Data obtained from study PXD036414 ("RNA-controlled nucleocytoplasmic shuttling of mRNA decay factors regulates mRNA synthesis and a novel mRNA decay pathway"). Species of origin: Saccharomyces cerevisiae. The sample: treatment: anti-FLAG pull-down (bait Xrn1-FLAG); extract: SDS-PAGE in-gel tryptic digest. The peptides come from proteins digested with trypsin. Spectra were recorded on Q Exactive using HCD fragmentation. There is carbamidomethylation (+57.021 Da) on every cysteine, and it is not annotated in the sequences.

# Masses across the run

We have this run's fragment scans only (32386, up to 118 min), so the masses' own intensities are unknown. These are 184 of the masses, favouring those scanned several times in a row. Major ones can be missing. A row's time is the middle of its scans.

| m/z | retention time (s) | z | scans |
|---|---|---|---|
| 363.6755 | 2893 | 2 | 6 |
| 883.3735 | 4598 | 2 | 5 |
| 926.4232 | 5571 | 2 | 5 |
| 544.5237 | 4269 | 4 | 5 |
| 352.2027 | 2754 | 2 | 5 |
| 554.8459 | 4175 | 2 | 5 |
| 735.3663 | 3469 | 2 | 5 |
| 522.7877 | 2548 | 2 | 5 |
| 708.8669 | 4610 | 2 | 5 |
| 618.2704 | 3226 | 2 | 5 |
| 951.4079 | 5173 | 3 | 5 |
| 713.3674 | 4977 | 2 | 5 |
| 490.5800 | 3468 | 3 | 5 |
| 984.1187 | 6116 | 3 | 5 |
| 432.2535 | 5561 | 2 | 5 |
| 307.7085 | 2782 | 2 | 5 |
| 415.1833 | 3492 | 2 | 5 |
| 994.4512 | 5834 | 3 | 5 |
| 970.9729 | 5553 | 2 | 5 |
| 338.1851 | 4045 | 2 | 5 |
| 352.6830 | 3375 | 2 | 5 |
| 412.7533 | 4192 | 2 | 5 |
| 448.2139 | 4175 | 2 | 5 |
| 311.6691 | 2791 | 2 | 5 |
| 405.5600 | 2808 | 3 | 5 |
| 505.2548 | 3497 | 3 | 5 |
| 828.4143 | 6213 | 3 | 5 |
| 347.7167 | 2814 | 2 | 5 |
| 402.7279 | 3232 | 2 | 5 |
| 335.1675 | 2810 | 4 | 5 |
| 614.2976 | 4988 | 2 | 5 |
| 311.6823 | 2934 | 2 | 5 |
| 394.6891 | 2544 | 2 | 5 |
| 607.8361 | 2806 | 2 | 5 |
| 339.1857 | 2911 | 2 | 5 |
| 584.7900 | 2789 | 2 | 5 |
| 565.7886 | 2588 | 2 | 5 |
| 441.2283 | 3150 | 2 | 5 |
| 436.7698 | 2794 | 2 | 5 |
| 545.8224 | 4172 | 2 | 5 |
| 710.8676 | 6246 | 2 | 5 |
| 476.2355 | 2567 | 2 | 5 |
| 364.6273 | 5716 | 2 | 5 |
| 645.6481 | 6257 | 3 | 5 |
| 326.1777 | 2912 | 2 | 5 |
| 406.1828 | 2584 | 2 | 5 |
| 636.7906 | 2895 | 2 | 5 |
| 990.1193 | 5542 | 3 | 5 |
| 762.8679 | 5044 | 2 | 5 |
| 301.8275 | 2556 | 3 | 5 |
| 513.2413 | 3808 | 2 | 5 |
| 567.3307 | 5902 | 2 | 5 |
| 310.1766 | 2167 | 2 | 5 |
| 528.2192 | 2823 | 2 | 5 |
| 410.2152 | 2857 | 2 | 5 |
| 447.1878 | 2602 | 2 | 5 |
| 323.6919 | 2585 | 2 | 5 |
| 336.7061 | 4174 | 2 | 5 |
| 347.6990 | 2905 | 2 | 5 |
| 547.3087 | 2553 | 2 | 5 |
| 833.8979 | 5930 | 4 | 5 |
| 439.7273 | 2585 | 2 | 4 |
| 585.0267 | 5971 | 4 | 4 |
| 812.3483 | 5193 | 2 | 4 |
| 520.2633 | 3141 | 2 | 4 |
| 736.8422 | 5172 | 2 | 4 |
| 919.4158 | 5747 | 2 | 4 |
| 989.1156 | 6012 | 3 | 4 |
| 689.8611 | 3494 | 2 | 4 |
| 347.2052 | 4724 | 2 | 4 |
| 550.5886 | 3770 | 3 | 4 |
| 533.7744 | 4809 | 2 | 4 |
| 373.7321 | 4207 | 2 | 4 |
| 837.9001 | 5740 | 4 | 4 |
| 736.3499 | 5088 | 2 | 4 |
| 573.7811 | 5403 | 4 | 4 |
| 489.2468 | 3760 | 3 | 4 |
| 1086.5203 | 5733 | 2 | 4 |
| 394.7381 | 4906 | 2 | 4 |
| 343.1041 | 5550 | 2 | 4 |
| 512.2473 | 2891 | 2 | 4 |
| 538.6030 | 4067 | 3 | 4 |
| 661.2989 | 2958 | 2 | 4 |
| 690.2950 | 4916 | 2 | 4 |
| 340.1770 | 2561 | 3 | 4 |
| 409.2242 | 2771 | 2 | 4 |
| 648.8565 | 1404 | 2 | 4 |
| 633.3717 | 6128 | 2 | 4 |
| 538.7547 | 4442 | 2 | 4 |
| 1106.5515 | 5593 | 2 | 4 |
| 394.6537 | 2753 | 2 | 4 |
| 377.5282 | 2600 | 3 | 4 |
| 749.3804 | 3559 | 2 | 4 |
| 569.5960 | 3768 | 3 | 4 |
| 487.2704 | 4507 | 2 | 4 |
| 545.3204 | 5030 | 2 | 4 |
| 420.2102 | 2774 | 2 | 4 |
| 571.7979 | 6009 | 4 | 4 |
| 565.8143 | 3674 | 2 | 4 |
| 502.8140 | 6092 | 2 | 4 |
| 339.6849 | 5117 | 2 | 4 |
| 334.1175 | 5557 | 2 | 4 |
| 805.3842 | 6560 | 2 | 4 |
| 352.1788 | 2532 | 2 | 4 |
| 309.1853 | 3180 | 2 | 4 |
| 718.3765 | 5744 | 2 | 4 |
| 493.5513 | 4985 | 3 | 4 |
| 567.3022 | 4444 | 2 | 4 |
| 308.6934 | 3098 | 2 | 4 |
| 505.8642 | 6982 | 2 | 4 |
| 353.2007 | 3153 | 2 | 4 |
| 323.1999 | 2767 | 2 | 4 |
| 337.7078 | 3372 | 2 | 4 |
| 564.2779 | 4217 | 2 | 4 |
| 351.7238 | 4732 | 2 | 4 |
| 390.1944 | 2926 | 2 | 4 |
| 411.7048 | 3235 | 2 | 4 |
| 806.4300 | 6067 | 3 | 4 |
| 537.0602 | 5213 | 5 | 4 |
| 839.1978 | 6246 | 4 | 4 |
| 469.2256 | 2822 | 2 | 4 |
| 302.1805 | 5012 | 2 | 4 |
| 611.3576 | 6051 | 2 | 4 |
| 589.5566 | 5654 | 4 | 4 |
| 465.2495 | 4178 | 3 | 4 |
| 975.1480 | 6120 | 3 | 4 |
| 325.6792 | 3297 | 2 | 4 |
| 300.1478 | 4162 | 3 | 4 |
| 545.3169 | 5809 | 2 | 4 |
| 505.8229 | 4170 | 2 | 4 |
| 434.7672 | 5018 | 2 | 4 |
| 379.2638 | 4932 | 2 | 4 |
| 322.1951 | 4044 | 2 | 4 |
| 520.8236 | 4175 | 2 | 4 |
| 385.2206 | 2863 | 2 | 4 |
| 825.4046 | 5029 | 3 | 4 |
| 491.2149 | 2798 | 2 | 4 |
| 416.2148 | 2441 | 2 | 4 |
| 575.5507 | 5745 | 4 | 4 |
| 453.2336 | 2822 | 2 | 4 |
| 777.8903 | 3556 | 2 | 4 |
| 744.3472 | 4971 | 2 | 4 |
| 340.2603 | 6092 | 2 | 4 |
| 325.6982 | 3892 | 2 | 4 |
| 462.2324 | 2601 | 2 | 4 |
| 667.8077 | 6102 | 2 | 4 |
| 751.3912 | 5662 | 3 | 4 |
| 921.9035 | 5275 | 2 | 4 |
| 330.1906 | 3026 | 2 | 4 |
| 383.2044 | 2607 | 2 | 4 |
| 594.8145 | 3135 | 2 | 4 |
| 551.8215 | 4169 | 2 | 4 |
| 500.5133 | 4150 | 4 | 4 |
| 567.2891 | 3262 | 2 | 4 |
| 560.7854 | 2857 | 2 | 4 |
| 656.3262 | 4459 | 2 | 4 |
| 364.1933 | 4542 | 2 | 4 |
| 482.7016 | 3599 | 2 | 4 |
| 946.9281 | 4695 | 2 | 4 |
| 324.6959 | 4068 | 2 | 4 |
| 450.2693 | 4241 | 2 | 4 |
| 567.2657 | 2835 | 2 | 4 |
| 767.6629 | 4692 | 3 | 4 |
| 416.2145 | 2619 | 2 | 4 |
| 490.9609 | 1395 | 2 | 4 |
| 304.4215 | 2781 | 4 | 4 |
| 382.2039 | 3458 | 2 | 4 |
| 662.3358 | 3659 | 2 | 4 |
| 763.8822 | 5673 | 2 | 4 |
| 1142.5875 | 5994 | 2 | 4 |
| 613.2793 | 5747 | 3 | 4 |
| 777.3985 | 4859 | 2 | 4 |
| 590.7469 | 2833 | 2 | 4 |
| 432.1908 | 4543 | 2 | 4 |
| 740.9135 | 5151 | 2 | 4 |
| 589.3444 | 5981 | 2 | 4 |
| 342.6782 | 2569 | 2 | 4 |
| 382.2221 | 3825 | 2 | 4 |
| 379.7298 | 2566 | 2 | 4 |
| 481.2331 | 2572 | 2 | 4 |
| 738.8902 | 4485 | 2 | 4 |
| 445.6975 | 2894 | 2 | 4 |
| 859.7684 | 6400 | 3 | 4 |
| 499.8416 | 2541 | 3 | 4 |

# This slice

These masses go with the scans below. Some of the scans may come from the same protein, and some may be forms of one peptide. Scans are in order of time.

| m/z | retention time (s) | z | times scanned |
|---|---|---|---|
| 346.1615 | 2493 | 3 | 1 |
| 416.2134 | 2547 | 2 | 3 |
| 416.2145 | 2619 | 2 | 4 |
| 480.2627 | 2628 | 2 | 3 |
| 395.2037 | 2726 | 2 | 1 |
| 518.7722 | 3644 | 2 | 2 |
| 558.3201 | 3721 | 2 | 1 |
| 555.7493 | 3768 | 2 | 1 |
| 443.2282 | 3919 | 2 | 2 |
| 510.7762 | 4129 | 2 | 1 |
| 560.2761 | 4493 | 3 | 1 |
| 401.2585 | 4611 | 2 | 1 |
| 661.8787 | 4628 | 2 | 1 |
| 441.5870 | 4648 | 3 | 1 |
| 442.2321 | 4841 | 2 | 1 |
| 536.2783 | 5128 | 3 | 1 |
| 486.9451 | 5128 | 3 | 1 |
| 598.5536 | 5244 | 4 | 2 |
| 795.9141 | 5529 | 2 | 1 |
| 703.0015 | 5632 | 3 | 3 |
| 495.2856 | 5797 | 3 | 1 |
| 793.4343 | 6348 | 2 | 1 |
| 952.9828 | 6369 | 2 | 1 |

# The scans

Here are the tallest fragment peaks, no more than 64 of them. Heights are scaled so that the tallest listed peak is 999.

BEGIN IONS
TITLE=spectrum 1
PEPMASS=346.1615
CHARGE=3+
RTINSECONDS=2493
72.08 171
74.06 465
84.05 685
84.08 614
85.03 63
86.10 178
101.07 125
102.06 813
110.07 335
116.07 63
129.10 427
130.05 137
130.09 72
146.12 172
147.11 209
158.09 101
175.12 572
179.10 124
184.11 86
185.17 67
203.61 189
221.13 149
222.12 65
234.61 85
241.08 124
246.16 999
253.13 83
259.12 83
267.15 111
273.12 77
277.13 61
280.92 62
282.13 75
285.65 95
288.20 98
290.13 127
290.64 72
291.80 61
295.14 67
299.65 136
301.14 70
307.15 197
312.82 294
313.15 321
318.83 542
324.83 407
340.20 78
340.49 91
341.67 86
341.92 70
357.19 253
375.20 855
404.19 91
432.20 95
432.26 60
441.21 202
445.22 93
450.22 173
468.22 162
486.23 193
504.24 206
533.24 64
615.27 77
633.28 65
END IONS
Annotated peaks:
  175.12 y1
  246.16 y2
  375.20 y3
  504.24 y4
  633.28 y5
  445.22 y7++
  404.19 b3
  533.24 b4
  158.09 y1-NH3
  357.19 y3-H2O
  179.10 y3-H2O++
  486.23 y4-H2O
  615.27 y5-H2O
  340.20 b3-CH4SO
  324.83 p-CH4SO+++
  340.49 p-NH3+++
  84.05 Imm-E-H2O
  84.08 Imm-K-NH3
  101.07 Imm-Q
  102.06 Imm-E
Peptide candidates:
1) M(ox)KQEEEAR: 0.99
Protein: RNA polymerase-associated protein CTR9 (CTR9, P89105)

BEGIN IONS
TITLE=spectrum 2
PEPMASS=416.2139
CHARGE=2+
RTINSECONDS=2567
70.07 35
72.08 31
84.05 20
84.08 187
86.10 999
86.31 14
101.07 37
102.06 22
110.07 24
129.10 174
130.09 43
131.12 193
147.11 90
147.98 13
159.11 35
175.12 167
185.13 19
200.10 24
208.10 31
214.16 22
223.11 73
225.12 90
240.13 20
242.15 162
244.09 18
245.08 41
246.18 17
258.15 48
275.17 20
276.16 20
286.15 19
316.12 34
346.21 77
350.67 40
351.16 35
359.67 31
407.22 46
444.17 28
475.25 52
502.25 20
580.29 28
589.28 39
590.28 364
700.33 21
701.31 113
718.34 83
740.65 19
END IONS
Annotated peaks:
  147.11 y1
  275.17 y2
  346.21 y3
  475.25 y4
  590.28 y5
  718.34 y6
  359.67 y6++
  242.15 b2
  129.10 y1-H2O
  130.09 y1-NH3
  258.15 y2-NH3
  700.33 y6-H2O
  701.31 y6-NH3
  350.67 y6-H2O++
  351.16 y6-NH3++
  225.12 b2-NH3
  214.16 a2
  200.10 int AQ
  244.09 int QD
  245.08 int DE
  316.12 int DEA
  84.05 Imm-E-H2O
  84.08 Imm-K-NH3
  86.10 Imm-L/I
  101.07 Imm-Q
  102.06 Imm-E
Peptide candidates:
1) LQDEAQK: 0.99
Protein: RNA polymerase-associated protein CTR9 (CTR9, P89105)

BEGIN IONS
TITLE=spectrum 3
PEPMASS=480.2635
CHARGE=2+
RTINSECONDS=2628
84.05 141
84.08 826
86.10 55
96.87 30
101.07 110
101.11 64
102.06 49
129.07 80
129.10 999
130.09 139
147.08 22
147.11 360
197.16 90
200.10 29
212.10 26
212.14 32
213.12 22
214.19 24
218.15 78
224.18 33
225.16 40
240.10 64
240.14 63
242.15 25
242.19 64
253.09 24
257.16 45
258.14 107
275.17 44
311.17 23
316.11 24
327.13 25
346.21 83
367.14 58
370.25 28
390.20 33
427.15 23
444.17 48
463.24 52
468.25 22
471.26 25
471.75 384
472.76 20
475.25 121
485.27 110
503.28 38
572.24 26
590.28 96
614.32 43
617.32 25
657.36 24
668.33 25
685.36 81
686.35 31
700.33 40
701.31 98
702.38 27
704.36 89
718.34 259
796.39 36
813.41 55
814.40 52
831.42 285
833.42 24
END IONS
Compared with scan 2, the neutral mass is about 128.10 Da heavier. Recurring here: that scan's y1, y2, y3, y4, y5 and y6. Shifted by that mass: that scan's b2 to 370.25 (b3 here).
Annotated peaks:
  147.11 y1
  275.17 y2
  346.21 y3
  475.25 y4
  590.28 y5
  718.34 y6
  831.42 y7
  242.19 b2
  370.25 b3
  485.27 b4
  614.32 b5
  685.36 b6
  813.41 b7
  129.10 y1-H2O
  130.09 y1-NH3
  257.16 y2-H2O
  258.14 y2-NH3
  700.33 y6-H2O
  701.31 y6-NH3
  814.40 y7-NH3
  224.18 b2-H2O
  225.16 b2-NH3
  468.25 b4-NH3
  668.33 b6-NH3
  796.39 b7-NH3
  101.11 a1
  214.19 a2
  657.36 a6
  471.26 p-H2O++
  471.75 p-NH3++
  200.10 int AQ
  242.15 int LQ
  316.11 int DEA
  444.17 int QDEA
  84.05 Imm-E-H2O
  84.08 Imm-K-NH3
  86.10 Imm-L/I
  101.07 Imm-Q
  102.06 Imm-E
Peptide candidates:
1) KLQDEAQK: 0.99
Protein: RNA polymerase-associated protein CTR9 (CTR9, P89105)

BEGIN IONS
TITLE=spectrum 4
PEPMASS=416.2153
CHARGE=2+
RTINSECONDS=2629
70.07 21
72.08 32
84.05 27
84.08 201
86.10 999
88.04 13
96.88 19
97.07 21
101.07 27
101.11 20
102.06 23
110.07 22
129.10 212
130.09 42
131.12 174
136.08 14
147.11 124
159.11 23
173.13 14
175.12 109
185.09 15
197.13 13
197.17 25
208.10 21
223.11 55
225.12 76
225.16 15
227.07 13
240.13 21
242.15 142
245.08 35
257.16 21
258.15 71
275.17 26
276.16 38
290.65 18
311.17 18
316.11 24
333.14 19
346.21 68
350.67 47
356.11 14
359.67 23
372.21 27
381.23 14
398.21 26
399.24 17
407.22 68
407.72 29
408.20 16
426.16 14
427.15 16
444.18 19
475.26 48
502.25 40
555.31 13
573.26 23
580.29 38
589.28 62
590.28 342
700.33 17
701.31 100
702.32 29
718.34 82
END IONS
The same precursor as scan 2. Shared peaks include that scan's b2, y1, y2, y3, y4, y5, y6 and y6++.
Annotated peaks:
  147.11 y1
  275.17 y2
  346.21 y3
  475.26 y4
  590.28 y5
  718.34 y6
  359.67 y6++
  242.15 b2
  129.10 y1-H2O
  130.09 y1-NH3
  257.16 y2-H2O
  258.15 y2-NH3
  700.33 y6-H2O
  701.31 y6-NH3
  350.67 y6-H2O++
  225.12 b2-NH3
  227.07 int DE-H2O
  245.08 int DE
  316.11 int DEA
  444.18 int QDEA
  84.05 Imm-E-H2O
  84.08 Imm-K-NH3
  86.10 Imm-L/I
  88.04 Imm-D
  101.07 Imm-Q
  101.11 Imm-K
  102.06 Imm-E
Peptide candidates:
1) LQDEAQK: 0.99
Protein: RNA polymerase-associated protein CTR9 (CTR9, P89105)

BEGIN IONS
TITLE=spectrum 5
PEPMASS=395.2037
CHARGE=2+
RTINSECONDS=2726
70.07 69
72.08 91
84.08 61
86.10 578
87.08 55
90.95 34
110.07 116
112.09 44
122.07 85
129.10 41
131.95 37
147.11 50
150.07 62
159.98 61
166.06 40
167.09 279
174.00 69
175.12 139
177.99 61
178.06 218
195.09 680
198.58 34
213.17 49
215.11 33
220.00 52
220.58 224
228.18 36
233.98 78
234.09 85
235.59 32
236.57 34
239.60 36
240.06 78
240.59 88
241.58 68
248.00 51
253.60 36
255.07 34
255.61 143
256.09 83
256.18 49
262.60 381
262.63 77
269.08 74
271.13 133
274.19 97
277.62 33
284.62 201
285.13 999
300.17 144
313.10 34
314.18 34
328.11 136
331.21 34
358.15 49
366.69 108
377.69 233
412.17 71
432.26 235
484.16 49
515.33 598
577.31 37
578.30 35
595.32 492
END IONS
Annotated peaks:
  175.12 y1
  331.21 y3
  432.26 y4
  595.32 y5
  366.69 y6++
  195.09 b2
  358.15 b3
  215.11 y2-NH3
  314.18 y3-NH3
  577.31 y5-H2O
  167.09 a2
  72.08 Imm-V
  110.07 Imm-H
  112.09 Imm-R-NH3
Peptide candidates:
1) GHYTVGR: 0.99
Protein: Tubulin alpha-1 chain (TUB1, P09733) (or a close relative)

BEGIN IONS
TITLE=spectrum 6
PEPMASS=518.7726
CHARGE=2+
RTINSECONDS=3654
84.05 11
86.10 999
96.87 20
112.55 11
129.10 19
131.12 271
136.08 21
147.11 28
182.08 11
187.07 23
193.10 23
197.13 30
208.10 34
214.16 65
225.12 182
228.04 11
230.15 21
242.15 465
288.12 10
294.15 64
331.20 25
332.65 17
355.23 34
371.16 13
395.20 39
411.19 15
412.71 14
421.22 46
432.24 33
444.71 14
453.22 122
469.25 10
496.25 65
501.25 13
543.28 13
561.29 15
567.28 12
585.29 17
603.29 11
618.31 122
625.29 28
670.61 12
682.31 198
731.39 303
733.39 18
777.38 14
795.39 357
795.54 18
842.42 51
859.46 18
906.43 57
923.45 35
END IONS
Annotated peaks:
  147.11 y1
  294.15 y2
  395.20 y3
  496.25 y4
  625.29 y5
  682.31 y6
  795.39 y7
  923.45 y8
  242.15 b2
  355.23 b3
  129.10 y1-H2O
  230.15 y2-CH4SO
  331.20 y3-CH4SO
  432.24 y4-CH4SO
  561.29 y5-CH4SO
  618.31 y6-CH4SO
  332.65 y6-H2O++
  731.39 y7-CH4SO
  777.38 y7-H2O
  859.46 y8-CH4SO
  906.43 y8-NH3
  453.22 y8-H2O++
  225.12 b2-NH3
  214.16 a2
  187.07 int GE
  288.12 int GET
  84.05 Imm-E-H2O
  86.10 Imm-L/I
Peptide candidates:
1) IQLGETTM(ox)K: 0.99
Protein: RNA polymerase-associated protein CTR9 (CTR9, P89105)

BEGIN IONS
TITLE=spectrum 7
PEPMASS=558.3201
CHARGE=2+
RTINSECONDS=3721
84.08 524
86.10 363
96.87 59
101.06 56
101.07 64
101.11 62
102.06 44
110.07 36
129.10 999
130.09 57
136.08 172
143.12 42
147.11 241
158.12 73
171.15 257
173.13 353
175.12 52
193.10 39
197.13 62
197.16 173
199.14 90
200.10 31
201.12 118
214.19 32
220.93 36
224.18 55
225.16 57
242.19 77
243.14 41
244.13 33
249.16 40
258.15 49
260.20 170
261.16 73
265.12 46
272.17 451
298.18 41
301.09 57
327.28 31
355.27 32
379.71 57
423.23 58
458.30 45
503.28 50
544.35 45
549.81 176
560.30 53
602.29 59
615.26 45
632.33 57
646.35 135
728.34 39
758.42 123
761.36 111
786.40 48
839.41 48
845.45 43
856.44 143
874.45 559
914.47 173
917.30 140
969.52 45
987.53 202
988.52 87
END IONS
Annotated peaks:
  147.11 y1
  260.20 y2
  503.28 y4
  632.33 y5
  761.36 y6
  874.45 y7
  987.53 y8
  242.19 b2
  355.27 b3
  856.44 b7
  969.52 b8
  129.10 y1-H2O
  130.09 y1-NH3
  243.14 y4-H2O++
  224.18 b2-H2O
  225.16 b2-NH3
  298.18 b5-H2O++
  839.41 b7-NH3
  101.11 a1
  214.19 a2
  327.28 a3
  549.81 p-NH3++
  84.08 Imm-K-NH3
  86.10 Imm-L/I
  102.06 Imm-E
Peptide candidates:
1) KILEENELK: 0.99
Protein: RNA polymerase-associated protein CTR9 (CTR9, P89105)

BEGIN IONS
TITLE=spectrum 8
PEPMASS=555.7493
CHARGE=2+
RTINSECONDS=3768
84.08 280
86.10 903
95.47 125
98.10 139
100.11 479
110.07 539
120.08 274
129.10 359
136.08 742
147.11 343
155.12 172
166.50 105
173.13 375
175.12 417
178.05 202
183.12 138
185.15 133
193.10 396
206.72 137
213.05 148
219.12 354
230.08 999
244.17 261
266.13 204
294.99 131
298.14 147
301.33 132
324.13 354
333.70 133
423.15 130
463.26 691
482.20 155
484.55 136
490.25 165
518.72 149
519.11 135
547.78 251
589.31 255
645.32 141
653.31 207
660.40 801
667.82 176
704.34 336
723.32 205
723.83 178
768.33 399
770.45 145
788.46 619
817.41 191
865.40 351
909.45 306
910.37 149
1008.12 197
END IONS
Annotated peaks:
  175.12 y1
  490.25 y4
  653.31 y5
  768.33 y6
  230.08 b2
  589.31 y5-CH4SO
  704.34 y6-CH4SO
  213.05 b2-NH3
  86.10 Imm-L/I
  136.08 Imm-Y
Peptide candidates:
1) DNIDYAPM(ox)R: 0.99
Protein: Nucleoporin NUP192 (NUP192, P47054)

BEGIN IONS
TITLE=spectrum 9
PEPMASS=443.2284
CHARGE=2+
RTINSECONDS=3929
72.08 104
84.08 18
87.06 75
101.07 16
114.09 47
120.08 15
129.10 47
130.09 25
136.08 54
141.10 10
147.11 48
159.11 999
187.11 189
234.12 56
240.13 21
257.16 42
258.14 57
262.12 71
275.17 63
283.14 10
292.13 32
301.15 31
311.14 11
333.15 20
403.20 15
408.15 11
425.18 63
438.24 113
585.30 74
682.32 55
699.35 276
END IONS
Annotated peaks:
  147.11 y1
  275.17 y2
  438.24 y3
  585.30 y4
  699.35 y5
  187.11 b2
  301.15 b3
  129.10 y1-H2O
  130.09 y1-NH3
  257.16 y2-H2O
  258.14 y2-NH3
  682.32 y5-NH3
  283.14 b3-H2O
  159.11 a2
  234.12 int NF-CO
  262.12 int NF
  292.13 int YQ
  311.14 int FY
  425.18 int NFY
  72.08 Imm-V
  84.08 Imm-K-NH3
  87.06 Imm-N
  101.07 Imm-Q
  120.08 Imm-F
  136.08 Imm-Y
Peptide candidates:
1) SVNFYQK: 0.99
Protein: RNA polymerase-associated protein CTR9 (CTR9, P89105)

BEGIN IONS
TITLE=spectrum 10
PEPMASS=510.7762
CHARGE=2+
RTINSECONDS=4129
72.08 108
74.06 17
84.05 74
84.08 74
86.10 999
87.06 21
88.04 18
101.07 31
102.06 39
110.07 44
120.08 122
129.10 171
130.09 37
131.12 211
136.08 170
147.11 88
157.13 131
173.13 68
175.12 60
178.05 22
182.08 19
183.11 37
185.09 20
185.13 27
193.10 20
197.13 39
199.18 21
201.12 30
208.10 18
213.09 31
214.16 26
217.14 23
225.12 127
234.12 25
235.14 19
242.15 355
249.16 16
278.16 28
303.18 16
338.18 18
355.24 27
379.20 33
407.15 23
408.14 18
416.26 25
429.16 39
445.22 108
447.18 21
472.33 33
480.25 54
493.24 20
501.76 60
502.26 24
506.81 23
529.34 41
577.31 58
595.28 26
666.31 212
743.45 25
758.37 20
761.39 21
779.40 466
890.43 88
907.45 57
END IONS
Compared with scan 6, the neutral mass is about 15.99 Da lighter. The peaks in common include scan 6's b2, b3 and y1. Shifted by that mass: scan 6's y2 to 278.16, y3 to 379.20, y4 to 480.25, y6 to 666.31, y7 to 779.40.
Annotated peaks:
  147.11 y1
  278.16 y2
  379.20 y3
  480.25 y4
  666.31 y6
  779.40 y7
  907.45 y8
  242.15 b2
  355.24 b3
  129.10 y1-H2O
  130.09 y1-NH3
  761.39 y7-H2O
  890.43 y8-NH3
  445.22 y8-H2O++
  225.12 b2-NH3
  214.16 a2
  502.26 p-NH3++
  74.06 Imm-T
  84.05 Imm-E-H2O
  84.08 Imm-K-NH3
  86.10 Imm-L/I
  101.07 Imm-Q
  102.06 Imm-E
Peptide candidates:
1) IQLGETTMK: 0.99
Protein: RNA polymerase-associated protein CTR9 (CTR9, P89105)

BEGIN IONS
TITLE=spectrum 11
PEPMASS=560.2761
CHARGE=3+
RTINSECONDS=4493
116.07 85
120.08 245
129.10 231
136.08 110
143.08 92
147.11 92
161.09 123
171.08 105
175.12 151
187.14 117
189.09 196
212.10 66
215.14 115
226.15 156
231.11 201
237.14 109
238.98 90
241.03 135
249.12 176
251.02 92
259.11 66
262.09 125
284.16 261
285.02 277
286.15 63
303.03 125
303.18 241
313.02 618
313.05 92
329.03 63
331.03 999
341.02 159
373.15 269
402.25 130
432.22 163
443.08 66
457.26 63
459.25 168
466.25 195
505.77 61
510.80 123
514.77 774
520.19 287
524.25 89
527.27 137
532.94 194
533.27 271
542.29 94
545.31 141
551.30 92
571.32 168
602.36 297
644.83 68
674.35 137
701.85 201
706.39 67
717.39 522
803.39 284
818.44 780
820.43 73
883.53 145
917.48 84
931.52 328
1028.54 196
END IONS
Annotated peaks:
  175.12 y1
  303.18 y2
  432.22 y3
  545.31 y4
  674.35 y5
  803.39 y6
  466.25 y7++
  1028.54 y8
  514.77 y8++
  571.32 y9++
  644.83 y10++
  701.85 y11++
  286.15 y2-NH3
  505.77 y8-H2O++
  259.11 b2-H2O
  373.15 b3-H2O
  520.19 b4-H2O
  249.12 a2
  120.08 Imm-F
Peptide candidates:
1) EFNM(ox)IPKEELEQR: 0.99
Protein: RNA polymerase-associated protein CTR9 (CTR9, P89105)

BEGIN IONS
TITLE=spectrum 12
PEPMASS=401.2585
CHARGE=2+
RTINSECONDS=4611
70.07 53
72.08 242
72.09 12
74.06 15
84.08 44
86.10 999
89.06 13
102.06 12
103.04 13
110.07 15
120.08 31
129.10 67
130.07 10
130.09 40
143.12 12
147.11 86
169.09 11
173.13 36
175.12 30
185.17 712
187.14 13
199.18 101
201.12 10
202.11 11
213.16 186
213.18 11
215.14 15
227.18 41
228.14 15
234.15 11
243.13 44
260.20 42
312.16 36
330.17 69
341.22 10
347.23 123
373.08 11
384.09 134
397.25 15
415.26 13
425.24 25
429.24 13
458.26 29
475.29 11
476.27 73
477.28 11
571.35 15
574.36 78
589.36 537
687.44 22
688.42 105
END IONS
Annotated peaks:
  147.11 y1
  260.20 y2
  347.23 y3
  476.27 y4
  589.36 y5
  688.42 y6
  213.16 b2
  129.10 y1-H2O
  130.09 y1-NH3
  458.26 y4-H2O
  571.35 y5-H2O
  185.17 a2
  173.13 int SI-CO
  201.12 int SI
  215.14 int LE-CO
  243.13 int LE
  312.16 int LES-H2O
  330.17 int LES
  429.24 int VLES
  72.08 Imm-V
  84.08 Imm-K-NH3
  86.10 Imm-L/I
  102.06 Imm-E
Peptide candidates:
1) LVLESIK: 0.99
Protein: Pentafunctional AROM polypeptide (ARO1, P08566)

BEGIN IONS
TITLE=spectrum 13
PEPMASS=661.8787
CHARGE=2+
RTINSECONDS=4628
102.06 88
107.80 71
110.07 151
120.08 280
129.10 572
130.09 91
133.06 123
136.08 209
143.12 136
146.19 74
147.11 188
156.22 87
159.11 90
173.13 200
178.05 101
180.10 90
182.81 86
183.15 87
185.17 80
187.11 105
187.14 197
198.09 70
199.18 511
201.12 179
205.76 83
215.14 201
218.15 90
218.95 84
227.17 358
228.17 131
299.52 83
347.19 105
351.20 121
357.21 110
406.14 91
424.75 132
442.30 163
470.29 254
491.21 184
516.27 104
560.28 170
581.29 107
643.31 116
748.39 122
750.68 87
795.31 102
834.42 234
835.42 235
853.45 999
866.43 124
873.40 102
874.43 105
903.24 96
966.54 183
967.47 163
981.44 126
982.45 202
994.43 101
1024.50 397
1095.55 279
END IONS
Annotated peaks:
  643.31 y6
  853.45 y8
  966.54 y9
  228.17 b2
  357.21 b3
  470.29 b4
  442.30 a4
  102.06 Imm-E
Peptide candidates:
1) KVEIPLPNEAGR: 0.90
Protein: 26S proteasome subunit RPT4 (RPT4, P53549)
Probable second peptide in the scan: VSIGTDAVYAAEK, charge 2, m/z 662.35; its peaks: y1 147.11, b2 187.11, y3 347.19, y5 581.29, y8 866.43, y9 967.47, y10 1024.50

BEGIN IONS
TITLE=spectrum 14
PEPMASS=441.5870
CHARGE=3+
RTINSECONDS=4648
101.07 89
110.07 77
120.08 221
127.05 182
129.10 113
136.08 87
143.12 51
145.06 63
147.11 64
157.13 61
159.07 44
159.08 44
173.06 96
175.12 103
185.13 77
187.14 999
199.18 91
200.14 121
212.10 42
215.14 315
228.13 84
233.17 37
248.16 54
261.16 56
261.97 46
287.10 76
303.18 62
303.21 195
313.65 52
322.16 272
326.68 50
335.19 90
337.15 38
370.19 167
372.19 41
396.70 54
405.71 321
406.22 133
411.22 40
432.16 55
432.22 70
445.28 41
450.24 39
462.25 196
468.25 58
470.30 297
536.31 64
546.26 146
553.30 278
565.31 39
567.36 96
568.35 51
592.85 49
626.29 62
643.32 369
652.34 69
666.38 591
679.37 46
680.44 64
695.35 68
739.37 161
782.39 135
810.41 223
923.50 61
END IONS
Annotated peaks:
  175.12 y1
  303.18 y3
  432.22 y4
  546.26 y5
  643.32 y6
  322.16 y6++
  470.30 b4
  567.36 b5
  680.44 b6
  626.29 y6-NH3
  313.65 y6-NH3++
  739.37 y7-NH3
  370.19 y7-NH3++
Peptide candidates:
1) KVEIPLPNEAGR: 0.99
Protein: 26S proteasome subunit RPT4 (RPT4, P53549)

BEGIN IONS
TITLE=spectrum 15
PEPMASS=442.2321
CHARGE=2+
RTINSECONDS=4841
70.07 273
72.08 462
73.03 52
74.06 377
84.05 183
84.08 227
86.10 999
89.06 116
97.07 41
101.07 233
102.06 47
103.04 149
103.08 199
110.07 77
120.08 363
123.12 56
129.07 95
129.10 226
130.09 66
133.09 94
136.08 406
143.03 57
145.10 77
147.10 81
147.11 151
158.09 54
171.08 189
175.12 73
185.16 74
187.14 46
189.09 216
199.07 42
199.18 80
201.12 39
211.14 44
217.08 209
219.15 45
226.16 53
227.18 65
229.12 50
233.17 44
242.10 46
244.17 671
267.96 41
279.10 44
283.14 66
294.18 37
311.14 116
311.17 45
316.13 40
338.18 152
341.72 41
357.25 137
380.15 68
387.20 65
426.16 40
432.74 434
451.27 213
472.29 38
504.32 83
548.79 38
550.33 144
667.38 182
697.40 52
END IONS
Annotated peaks:
  147.11 y1
  244.17 y2
  357.25 y3
  504.32 y4
  667.38 y5
  217.08 b2
  380.15 b3
  129.10 y1-H2O
  130.09 y1-NH3
  226.16 y2-H2O
  199.07 b2-H2O
  74.06 a1
  189.09 a2
  211.14 int LP
  279.10 int DY
  283.14 int YF-CO
  311.14 int YF
  426.16 int DYF
  70.07 Imm-P
  84.08 Imm-K-NH3
  86.10 Imm-L/I
  120.08 Imm-F
  136.08 Imm-Y
Peptide candidates:
1) TDYFLPK: 0.99
Protein: Nucleoporin NUP192 (NUP192, P47054)

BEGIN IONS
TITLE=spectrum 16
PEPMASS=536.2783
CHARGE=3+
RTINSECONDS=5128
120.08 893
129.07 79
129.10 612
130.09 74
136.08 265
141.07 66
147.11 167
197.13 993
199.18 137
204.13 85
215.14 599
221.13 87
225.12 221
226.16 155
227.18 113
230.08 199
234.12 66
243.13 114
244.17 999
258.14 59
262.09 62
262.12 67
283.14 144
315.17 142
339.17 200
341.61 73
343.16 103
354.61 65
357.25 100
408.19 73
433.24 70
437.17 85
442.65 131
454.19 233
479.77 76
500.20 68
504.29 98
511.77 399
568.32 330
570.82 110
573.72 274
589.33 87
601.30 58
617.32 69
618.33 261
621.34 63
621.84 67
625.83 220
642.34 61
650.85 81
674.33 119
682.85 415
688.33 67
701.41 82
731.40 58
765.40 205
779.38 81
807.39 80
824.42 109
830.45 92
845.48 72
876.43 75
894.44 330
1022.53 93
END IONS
Annotated peaks:
  147.11 y1
  244.17 y2
  357.25 y3
  618.33 y5
  765.40 y6
  894.44 y7
  1022.53 y8
  511.77 y8++
  568.32 y9++
  625.83 y10++
  682.85 y11++
  243.13 b2
  129.10 y1-H2O
  130.09 y1-NH3
  226.16 y2-H2O
  601.30 y5-NH3
  876.43 y7-H2O
  479.77 y8-CH4SO++
  617.32 y10-NH3++
  650.85 y11-CH4SO++
  674.33 y11-NH3++
  225.12 b2-H2O
  339.17 b3-H2O
  454.19 b4-H2O
  824.42 b7-H2O
  215.14 a2
  230.08 int ND
  234.12 int FN-CO
  258.14 int KE
  262.09 int NM(ox)
  262.12 int FN
  343.16 int LND
  120.08 Imm-F
Peptide candidates:
1) ELNDLKEFNM(ox)IPK: 0.99
Protein: RNA polymerase-associated protein CTR9 (CTR9, P89105)

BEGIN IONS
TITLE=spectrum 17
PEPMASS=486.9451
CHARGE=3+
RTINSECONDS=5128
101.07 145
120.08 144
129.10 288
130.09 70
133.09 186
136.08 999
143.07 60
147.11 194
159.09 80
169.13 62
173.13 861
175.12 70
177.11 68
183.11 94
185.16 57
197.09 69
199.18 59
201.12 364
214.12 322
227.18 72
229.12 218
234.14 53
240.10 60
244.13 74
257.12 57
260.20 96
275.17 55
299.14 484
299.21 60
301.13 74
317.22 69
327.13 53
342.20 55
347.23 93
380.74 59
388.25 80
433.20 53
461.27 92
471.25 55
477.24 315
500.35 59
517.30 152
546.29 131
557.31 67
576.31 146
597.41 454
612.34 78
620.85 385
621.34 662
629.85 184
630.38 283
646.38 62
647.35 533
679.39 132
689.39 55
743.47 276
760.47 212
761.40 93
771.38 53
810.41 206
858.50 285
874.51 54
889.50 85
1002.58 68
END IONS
Annotated peaks:
  147.11 y1
  260.20 y2
  317.22 y3
  646.38 y6
  889.50 y8
  1002.58 y9
  629.85 y11++
  679.39 y12++
  201.12 b2
  129.10 y1-H2O
  130.09 y1-NH3
  299.21 y3-H2O
  557.31 y10-NH3++
  620.85 y11-H2O++
  621.34 y11-NH3++
  183.11 b2-H2O
  173.13 a2
  101.07 Imm-Q
Peptide candidates:
1) TVQQIKDSLEGLK: 0.99
Protein: RNA polymerase-associated protein CTR9 (CTR9, P89105)

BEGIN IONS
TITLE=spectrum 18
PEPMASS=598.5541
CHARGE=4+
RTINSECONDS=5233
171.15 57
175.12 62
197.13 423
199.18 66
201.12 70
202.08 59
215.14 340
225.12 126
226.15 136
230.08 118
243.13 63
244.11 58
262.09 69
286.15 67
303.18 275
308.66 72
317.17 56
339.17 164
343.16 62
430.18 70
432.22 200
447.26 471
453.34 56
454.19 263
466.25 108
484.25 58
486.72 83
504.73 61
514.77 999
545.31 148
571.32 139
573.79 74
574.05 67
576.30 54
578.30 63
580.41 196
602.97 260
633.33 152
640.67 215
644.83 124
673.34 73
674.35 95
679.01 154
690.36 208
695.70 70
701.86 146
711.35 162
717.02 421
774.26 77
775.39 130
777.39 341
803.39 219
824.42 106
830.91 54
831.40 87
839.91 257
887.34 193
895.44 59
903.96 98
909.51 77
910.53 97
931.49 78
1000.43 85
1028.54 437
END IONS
Relative to scan 11, this peptide measures about 712.38 Da heavier. The peaks in common include that scan's y5, y6, y7++, y8, y8++, y9++, y10++ and y11++.
Annotated peaks:
  175.12 y1
  303.18 y2
  432.22 y3
  545.31 y4
  674.35 y5
  803.39 y6
  931.49 y7
  466.25 y7++
  1028.54 y8
  514.77 y8++
  571.32 y9++
  644.83 y10++
  701.86 y11++
  775.39 y12++
  839.91 y13++
  903.96 y14++
  602.97 y14+++
  640.67 y15+++
  679.01 y16+++
  717.02 y17+++
  243.13 b2
  286.15 y2-NH3
  830.91 y13-H2O++
  831.40 y13-NH3++
  895.44 y14-NH3++
  225.12 b2-H2O
  339.17 b3-H2O
  454.19 b4-H2O
  824.42 b7-H2O
  215.14 a2
  202.08 int ND-CO
  226.15 int PK
  230.08 int ND
  262.09 int NM(ox)
  343.16 int LND
Peptide candidates:
1) ELNDLKEFNM(ox)IPKEELEQR: 0.99
Protein: RNA polymerase-associated protein CTR9 (CTR9, P89105)

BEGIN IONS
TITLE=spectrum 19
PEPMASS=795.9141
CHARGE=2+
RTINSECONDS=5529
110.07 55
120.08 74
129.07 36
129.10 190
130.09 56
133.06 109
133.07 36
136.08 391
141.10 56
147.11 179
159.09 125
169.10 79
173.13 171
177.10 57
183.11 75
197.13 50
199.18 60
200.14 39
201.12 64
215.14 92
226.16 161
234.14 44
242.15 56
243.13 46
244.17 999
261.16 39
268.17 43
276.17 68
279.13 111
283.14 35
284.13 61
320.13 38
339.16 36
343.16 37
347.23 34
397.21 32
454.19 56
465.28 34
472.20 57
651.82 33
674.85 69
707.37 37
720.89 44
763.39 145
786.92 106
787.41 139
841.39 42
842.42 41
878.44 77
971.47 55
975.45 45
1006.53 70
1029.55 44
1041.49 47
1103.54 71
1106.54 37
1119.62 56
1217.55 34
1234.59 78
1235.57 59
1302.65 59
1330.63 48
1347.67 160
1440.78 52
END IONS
Relative to scan 16, this peptide measures about 16.00 Da lighter. Shared peaks include that scan's b2, y1 and y2. Moved by the same mass, divided by the ion's charge: scan 16's y7 to 878.44, y8 to 1006.53, y11++ to 674.85.
Annotated peaks:
  147.11 y1
  244.17 y2
  878.44 y7
  1006.53 y8
  1119.62 y9
  674.85 y11++
  243.13 b2
  472.20 b4
  842.42 b7
  1103.54 b9
  1234.59 b10
  1347.67 b11
  129.10 y1-H2O
  130.09 y1-NH3
  226.16 y2-H2O
  339.16 b3-H2O
  454.19 b4-H2O
  1217.55 b10-NH3
  1330.63 b11-NH3
  215.14 a2
  343.16 int LND
  120.08 Imm-F
Peptide candidates:
1) ELNDLKEFNMIPK: 0.99
Protein: RNA polymerase-associated protein CTR9 (CTR9, P89105)

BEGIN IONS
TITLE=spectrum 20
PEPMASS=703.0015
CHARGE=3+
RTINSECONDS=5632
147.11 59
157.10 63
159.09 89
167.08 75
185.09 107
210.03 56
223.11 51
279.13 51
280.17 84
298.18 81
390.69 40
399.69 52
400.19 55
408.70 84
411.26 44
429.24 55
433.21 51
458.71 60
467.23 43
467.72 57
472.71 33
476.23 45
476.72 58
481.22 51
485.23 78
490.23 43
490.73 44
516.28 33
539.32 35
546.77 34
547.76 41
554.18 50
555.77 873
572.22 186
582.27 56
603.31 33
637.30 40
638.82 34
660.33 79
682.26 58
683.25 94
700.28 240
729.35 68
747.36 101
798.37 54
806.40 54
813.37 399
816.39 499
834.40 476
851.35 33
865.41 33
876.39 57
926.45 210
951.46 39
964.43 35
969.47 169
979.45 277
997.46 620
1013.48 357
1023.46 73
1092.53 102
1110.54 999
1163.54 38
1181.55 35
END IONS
Annotated peaks: nothing assigned
Peptide candidates: unidentified

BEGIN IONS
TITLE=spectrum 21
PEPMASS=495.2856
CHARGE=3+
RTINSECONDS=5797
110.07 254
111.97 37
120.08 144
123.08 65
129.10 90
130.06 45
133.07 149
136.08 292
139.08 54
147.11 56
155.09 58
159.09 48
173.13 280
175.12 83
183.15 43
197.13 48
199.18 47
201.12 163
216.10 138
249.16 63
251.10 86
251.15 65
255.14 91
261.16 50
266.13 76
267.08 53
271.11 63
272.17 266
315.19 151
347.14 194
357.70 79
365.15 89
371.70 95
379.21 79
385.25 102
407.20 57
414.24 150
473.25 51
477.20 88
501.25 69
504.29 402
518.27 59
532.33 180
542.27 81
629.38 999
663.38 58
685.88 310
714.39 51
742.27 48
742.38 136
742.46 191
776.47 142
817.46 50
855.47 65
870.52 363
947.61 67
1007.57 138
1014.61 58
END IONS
Annotated peaks:
  175.12 y1
  272.17 y2
  385.25 y3
  532.33 y4
  629.38 y5
  315.19 y5++
  742.46 y6
  870.52 y7
  1007.57 y8
  504.29 y8++
  685.88 y11++
  201.12 b2
  742.38 b6
  371.70 b6++
  855.47 b7
  255.14 y2-NH3
  173.13 a2
  251.10 int SY
  251.15 int IH
  261.16 int FI
  266.13 int HQ
  379.21 int IHQ
  501.25 int SYIH
  542.27 int YIHQ
  110.07 Imm-H
  120.08 Imm-F
  136.08 Imm-Y
Peptide candidates:
1) LSYIHQLPFIPR: 0.99
Protein: Essential for maintenance of the cell wall protein 1 (EMW1, P42842)

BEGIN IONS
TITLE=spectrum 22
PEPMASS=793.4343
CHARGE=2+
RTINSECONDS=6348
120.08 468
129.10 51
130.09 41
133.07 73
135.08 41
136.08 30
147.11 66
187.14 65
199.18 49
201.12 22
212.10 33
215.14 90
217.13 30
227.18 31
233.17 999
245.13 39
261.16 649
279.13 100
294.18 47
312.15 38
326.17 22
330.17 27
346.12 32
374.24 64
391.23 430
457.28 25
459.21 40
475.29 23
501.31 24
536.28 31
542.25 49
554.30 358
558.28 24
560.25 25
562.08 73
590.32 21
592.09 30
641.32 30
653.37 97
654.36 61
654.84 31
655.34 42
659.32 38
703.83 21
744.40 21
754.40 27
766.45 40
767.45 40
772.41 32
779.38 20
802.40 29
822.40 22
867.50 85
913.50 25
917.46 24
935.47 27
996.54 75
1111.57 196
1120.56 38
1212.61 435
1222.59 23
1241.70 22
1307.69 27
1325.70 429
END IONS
Annotated peaks:
  147.11 y1
  294.18 y2
  391.23 y3
  554.30 y4
  653.37 y5
  766.45 y6
  867.50 y7
  996.54 y8
  1111.57 y9
  1212.61 y10
  1325.70 y11
  261.16 b2
  374.24 b3
  475.29 b4
  590.32 b5
  129.10 y1-H2O
  130.09 y1-NH3
  536.28 y4-H2O
  1307.69 y11-H2O
  654.84 y11-NH3++
  802.40 b7-H2O
  233.17 a2
  187.14 int LT-CO
  199.18 int IL-CO
  215.14 int LT
  217.13 int PF-CO
  227.18 int IL
  245.13 int PF
  312.15 int LTD-H2O
  330.17 int LTD
  346.12 int TDE
  459.21 int LTDE
  120.08 Imm-F
  136.08 Imm-Y
  655.34 y11-NH3++ iso1
Peptide candidates:
1) FILTDETLVYPFK: 0.99
Protein: Pentafunctional AROM polypeptide (ARO1, P08566)

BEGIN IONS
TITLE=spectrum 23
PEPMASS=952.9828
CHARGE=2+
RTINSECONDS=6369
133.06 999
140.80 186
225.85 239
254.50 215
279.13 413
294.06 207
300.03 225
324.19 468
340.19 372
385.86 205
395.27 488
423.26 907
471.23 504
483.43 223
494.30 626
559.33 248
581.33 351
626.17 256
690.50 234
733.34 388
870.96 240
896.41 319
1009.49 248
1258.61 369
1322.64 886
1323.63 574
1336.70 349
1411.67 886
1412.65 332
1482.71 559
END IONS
Annotated peaks:
  733.34 y7
  896.41 y8
  1009.49 y9
  1411.67 y13
  1482.71 y14
  324.19 b3
  423.26 b4
  494.30 b5
  581.33 b6
  395.27 a4
Peptide candidates:
1) (pyro)-QVLVASSEVLYAEAADEK: 0.90
Protein: Peptidyl-prolyl cis-trans isomerase CPR6 (CPR6, P53691)

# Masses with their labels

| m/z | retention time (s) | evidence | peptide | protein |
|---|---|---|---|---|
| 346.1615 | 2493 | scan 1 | M(ox)KQEEEAR | CTR9 |
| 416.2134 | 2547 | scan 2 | LQDEAQK | CTR9 |
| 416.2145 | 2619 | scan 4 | LQDEAQK | CTR9 |
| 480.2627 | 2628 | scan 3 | KLQDEAQK | CTR9 |
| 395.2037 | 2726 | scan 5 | GHYTVGR | TUB1 (or a close relative) |
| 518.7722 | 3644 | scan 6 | IQLGETTM(ox)K | CTR9 |
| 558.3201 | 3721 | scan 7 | KILEENELK | CTR9 |
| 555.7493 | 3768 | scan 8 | DNIDYAPM(ox)R | NUP192 |
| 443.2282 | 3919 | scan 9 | SVNFYQK | CTR9 |
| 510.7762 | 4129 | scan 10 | IQLGETTMK | CTR9 |
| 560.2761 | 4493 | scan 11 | EFNM(ox)IPKEELEQR | CTR9 |
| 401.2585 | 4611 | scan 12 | LVLESIK | ARO1 |
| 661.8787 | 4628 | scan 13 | KVEIPLPNEAGR | RPT4 |
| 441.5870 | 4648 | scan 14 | KVEIPLPNEAGR | RPT4 |
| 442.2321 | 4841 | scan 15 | TDYFLPK | NUP192 |
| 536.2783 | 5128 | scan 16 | ELNDLKEFNM(ox)IPK | CTR9 |
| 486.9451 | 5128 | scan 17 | TVQQIKDSLEGLK | CTR9 |
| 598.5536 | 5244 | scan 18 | ELNDLKEFNM(ox)IPKEELEQR | CTR9 |
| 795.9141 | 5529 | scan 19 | ELNDLKEFNMIPK | CTR9 |
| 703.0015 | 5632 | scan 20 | unknown | - |
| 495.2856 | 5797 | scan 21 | LSYIHQLPFIPR | EMW1 |
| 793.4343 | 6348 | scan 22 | FILTDETLVYPFK | ARO1 |
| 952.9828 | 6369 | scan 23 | (pyro)-QVLVASSEVLYAEAADEK | CPR6 |

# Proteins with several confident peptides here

- Scans 1, 2, 3, 4, 6, 7, 9, 10, 11, 16, 17, 18 and 19: 10 peptides of RNA polymerase-associated protein CTR9 (CTR9, P89105). These scans cover residues 787-793, 842-854, 862-889, 915-923, 928-935 and 948-955 of its 1077 residues.
- Scans 8 and 15: 2 peptides of Nucleoporin NUP192 (NUP192, P47054). These scans cover residues 896-902 and 1066-1074 of its 1683 residues.
- Scans 12 and 22: 2 peptides of Pentafunctional AROM polypeptide (ARO1, P08566). These scans cover residues 250-256 and 397-409 of its 1588 residues.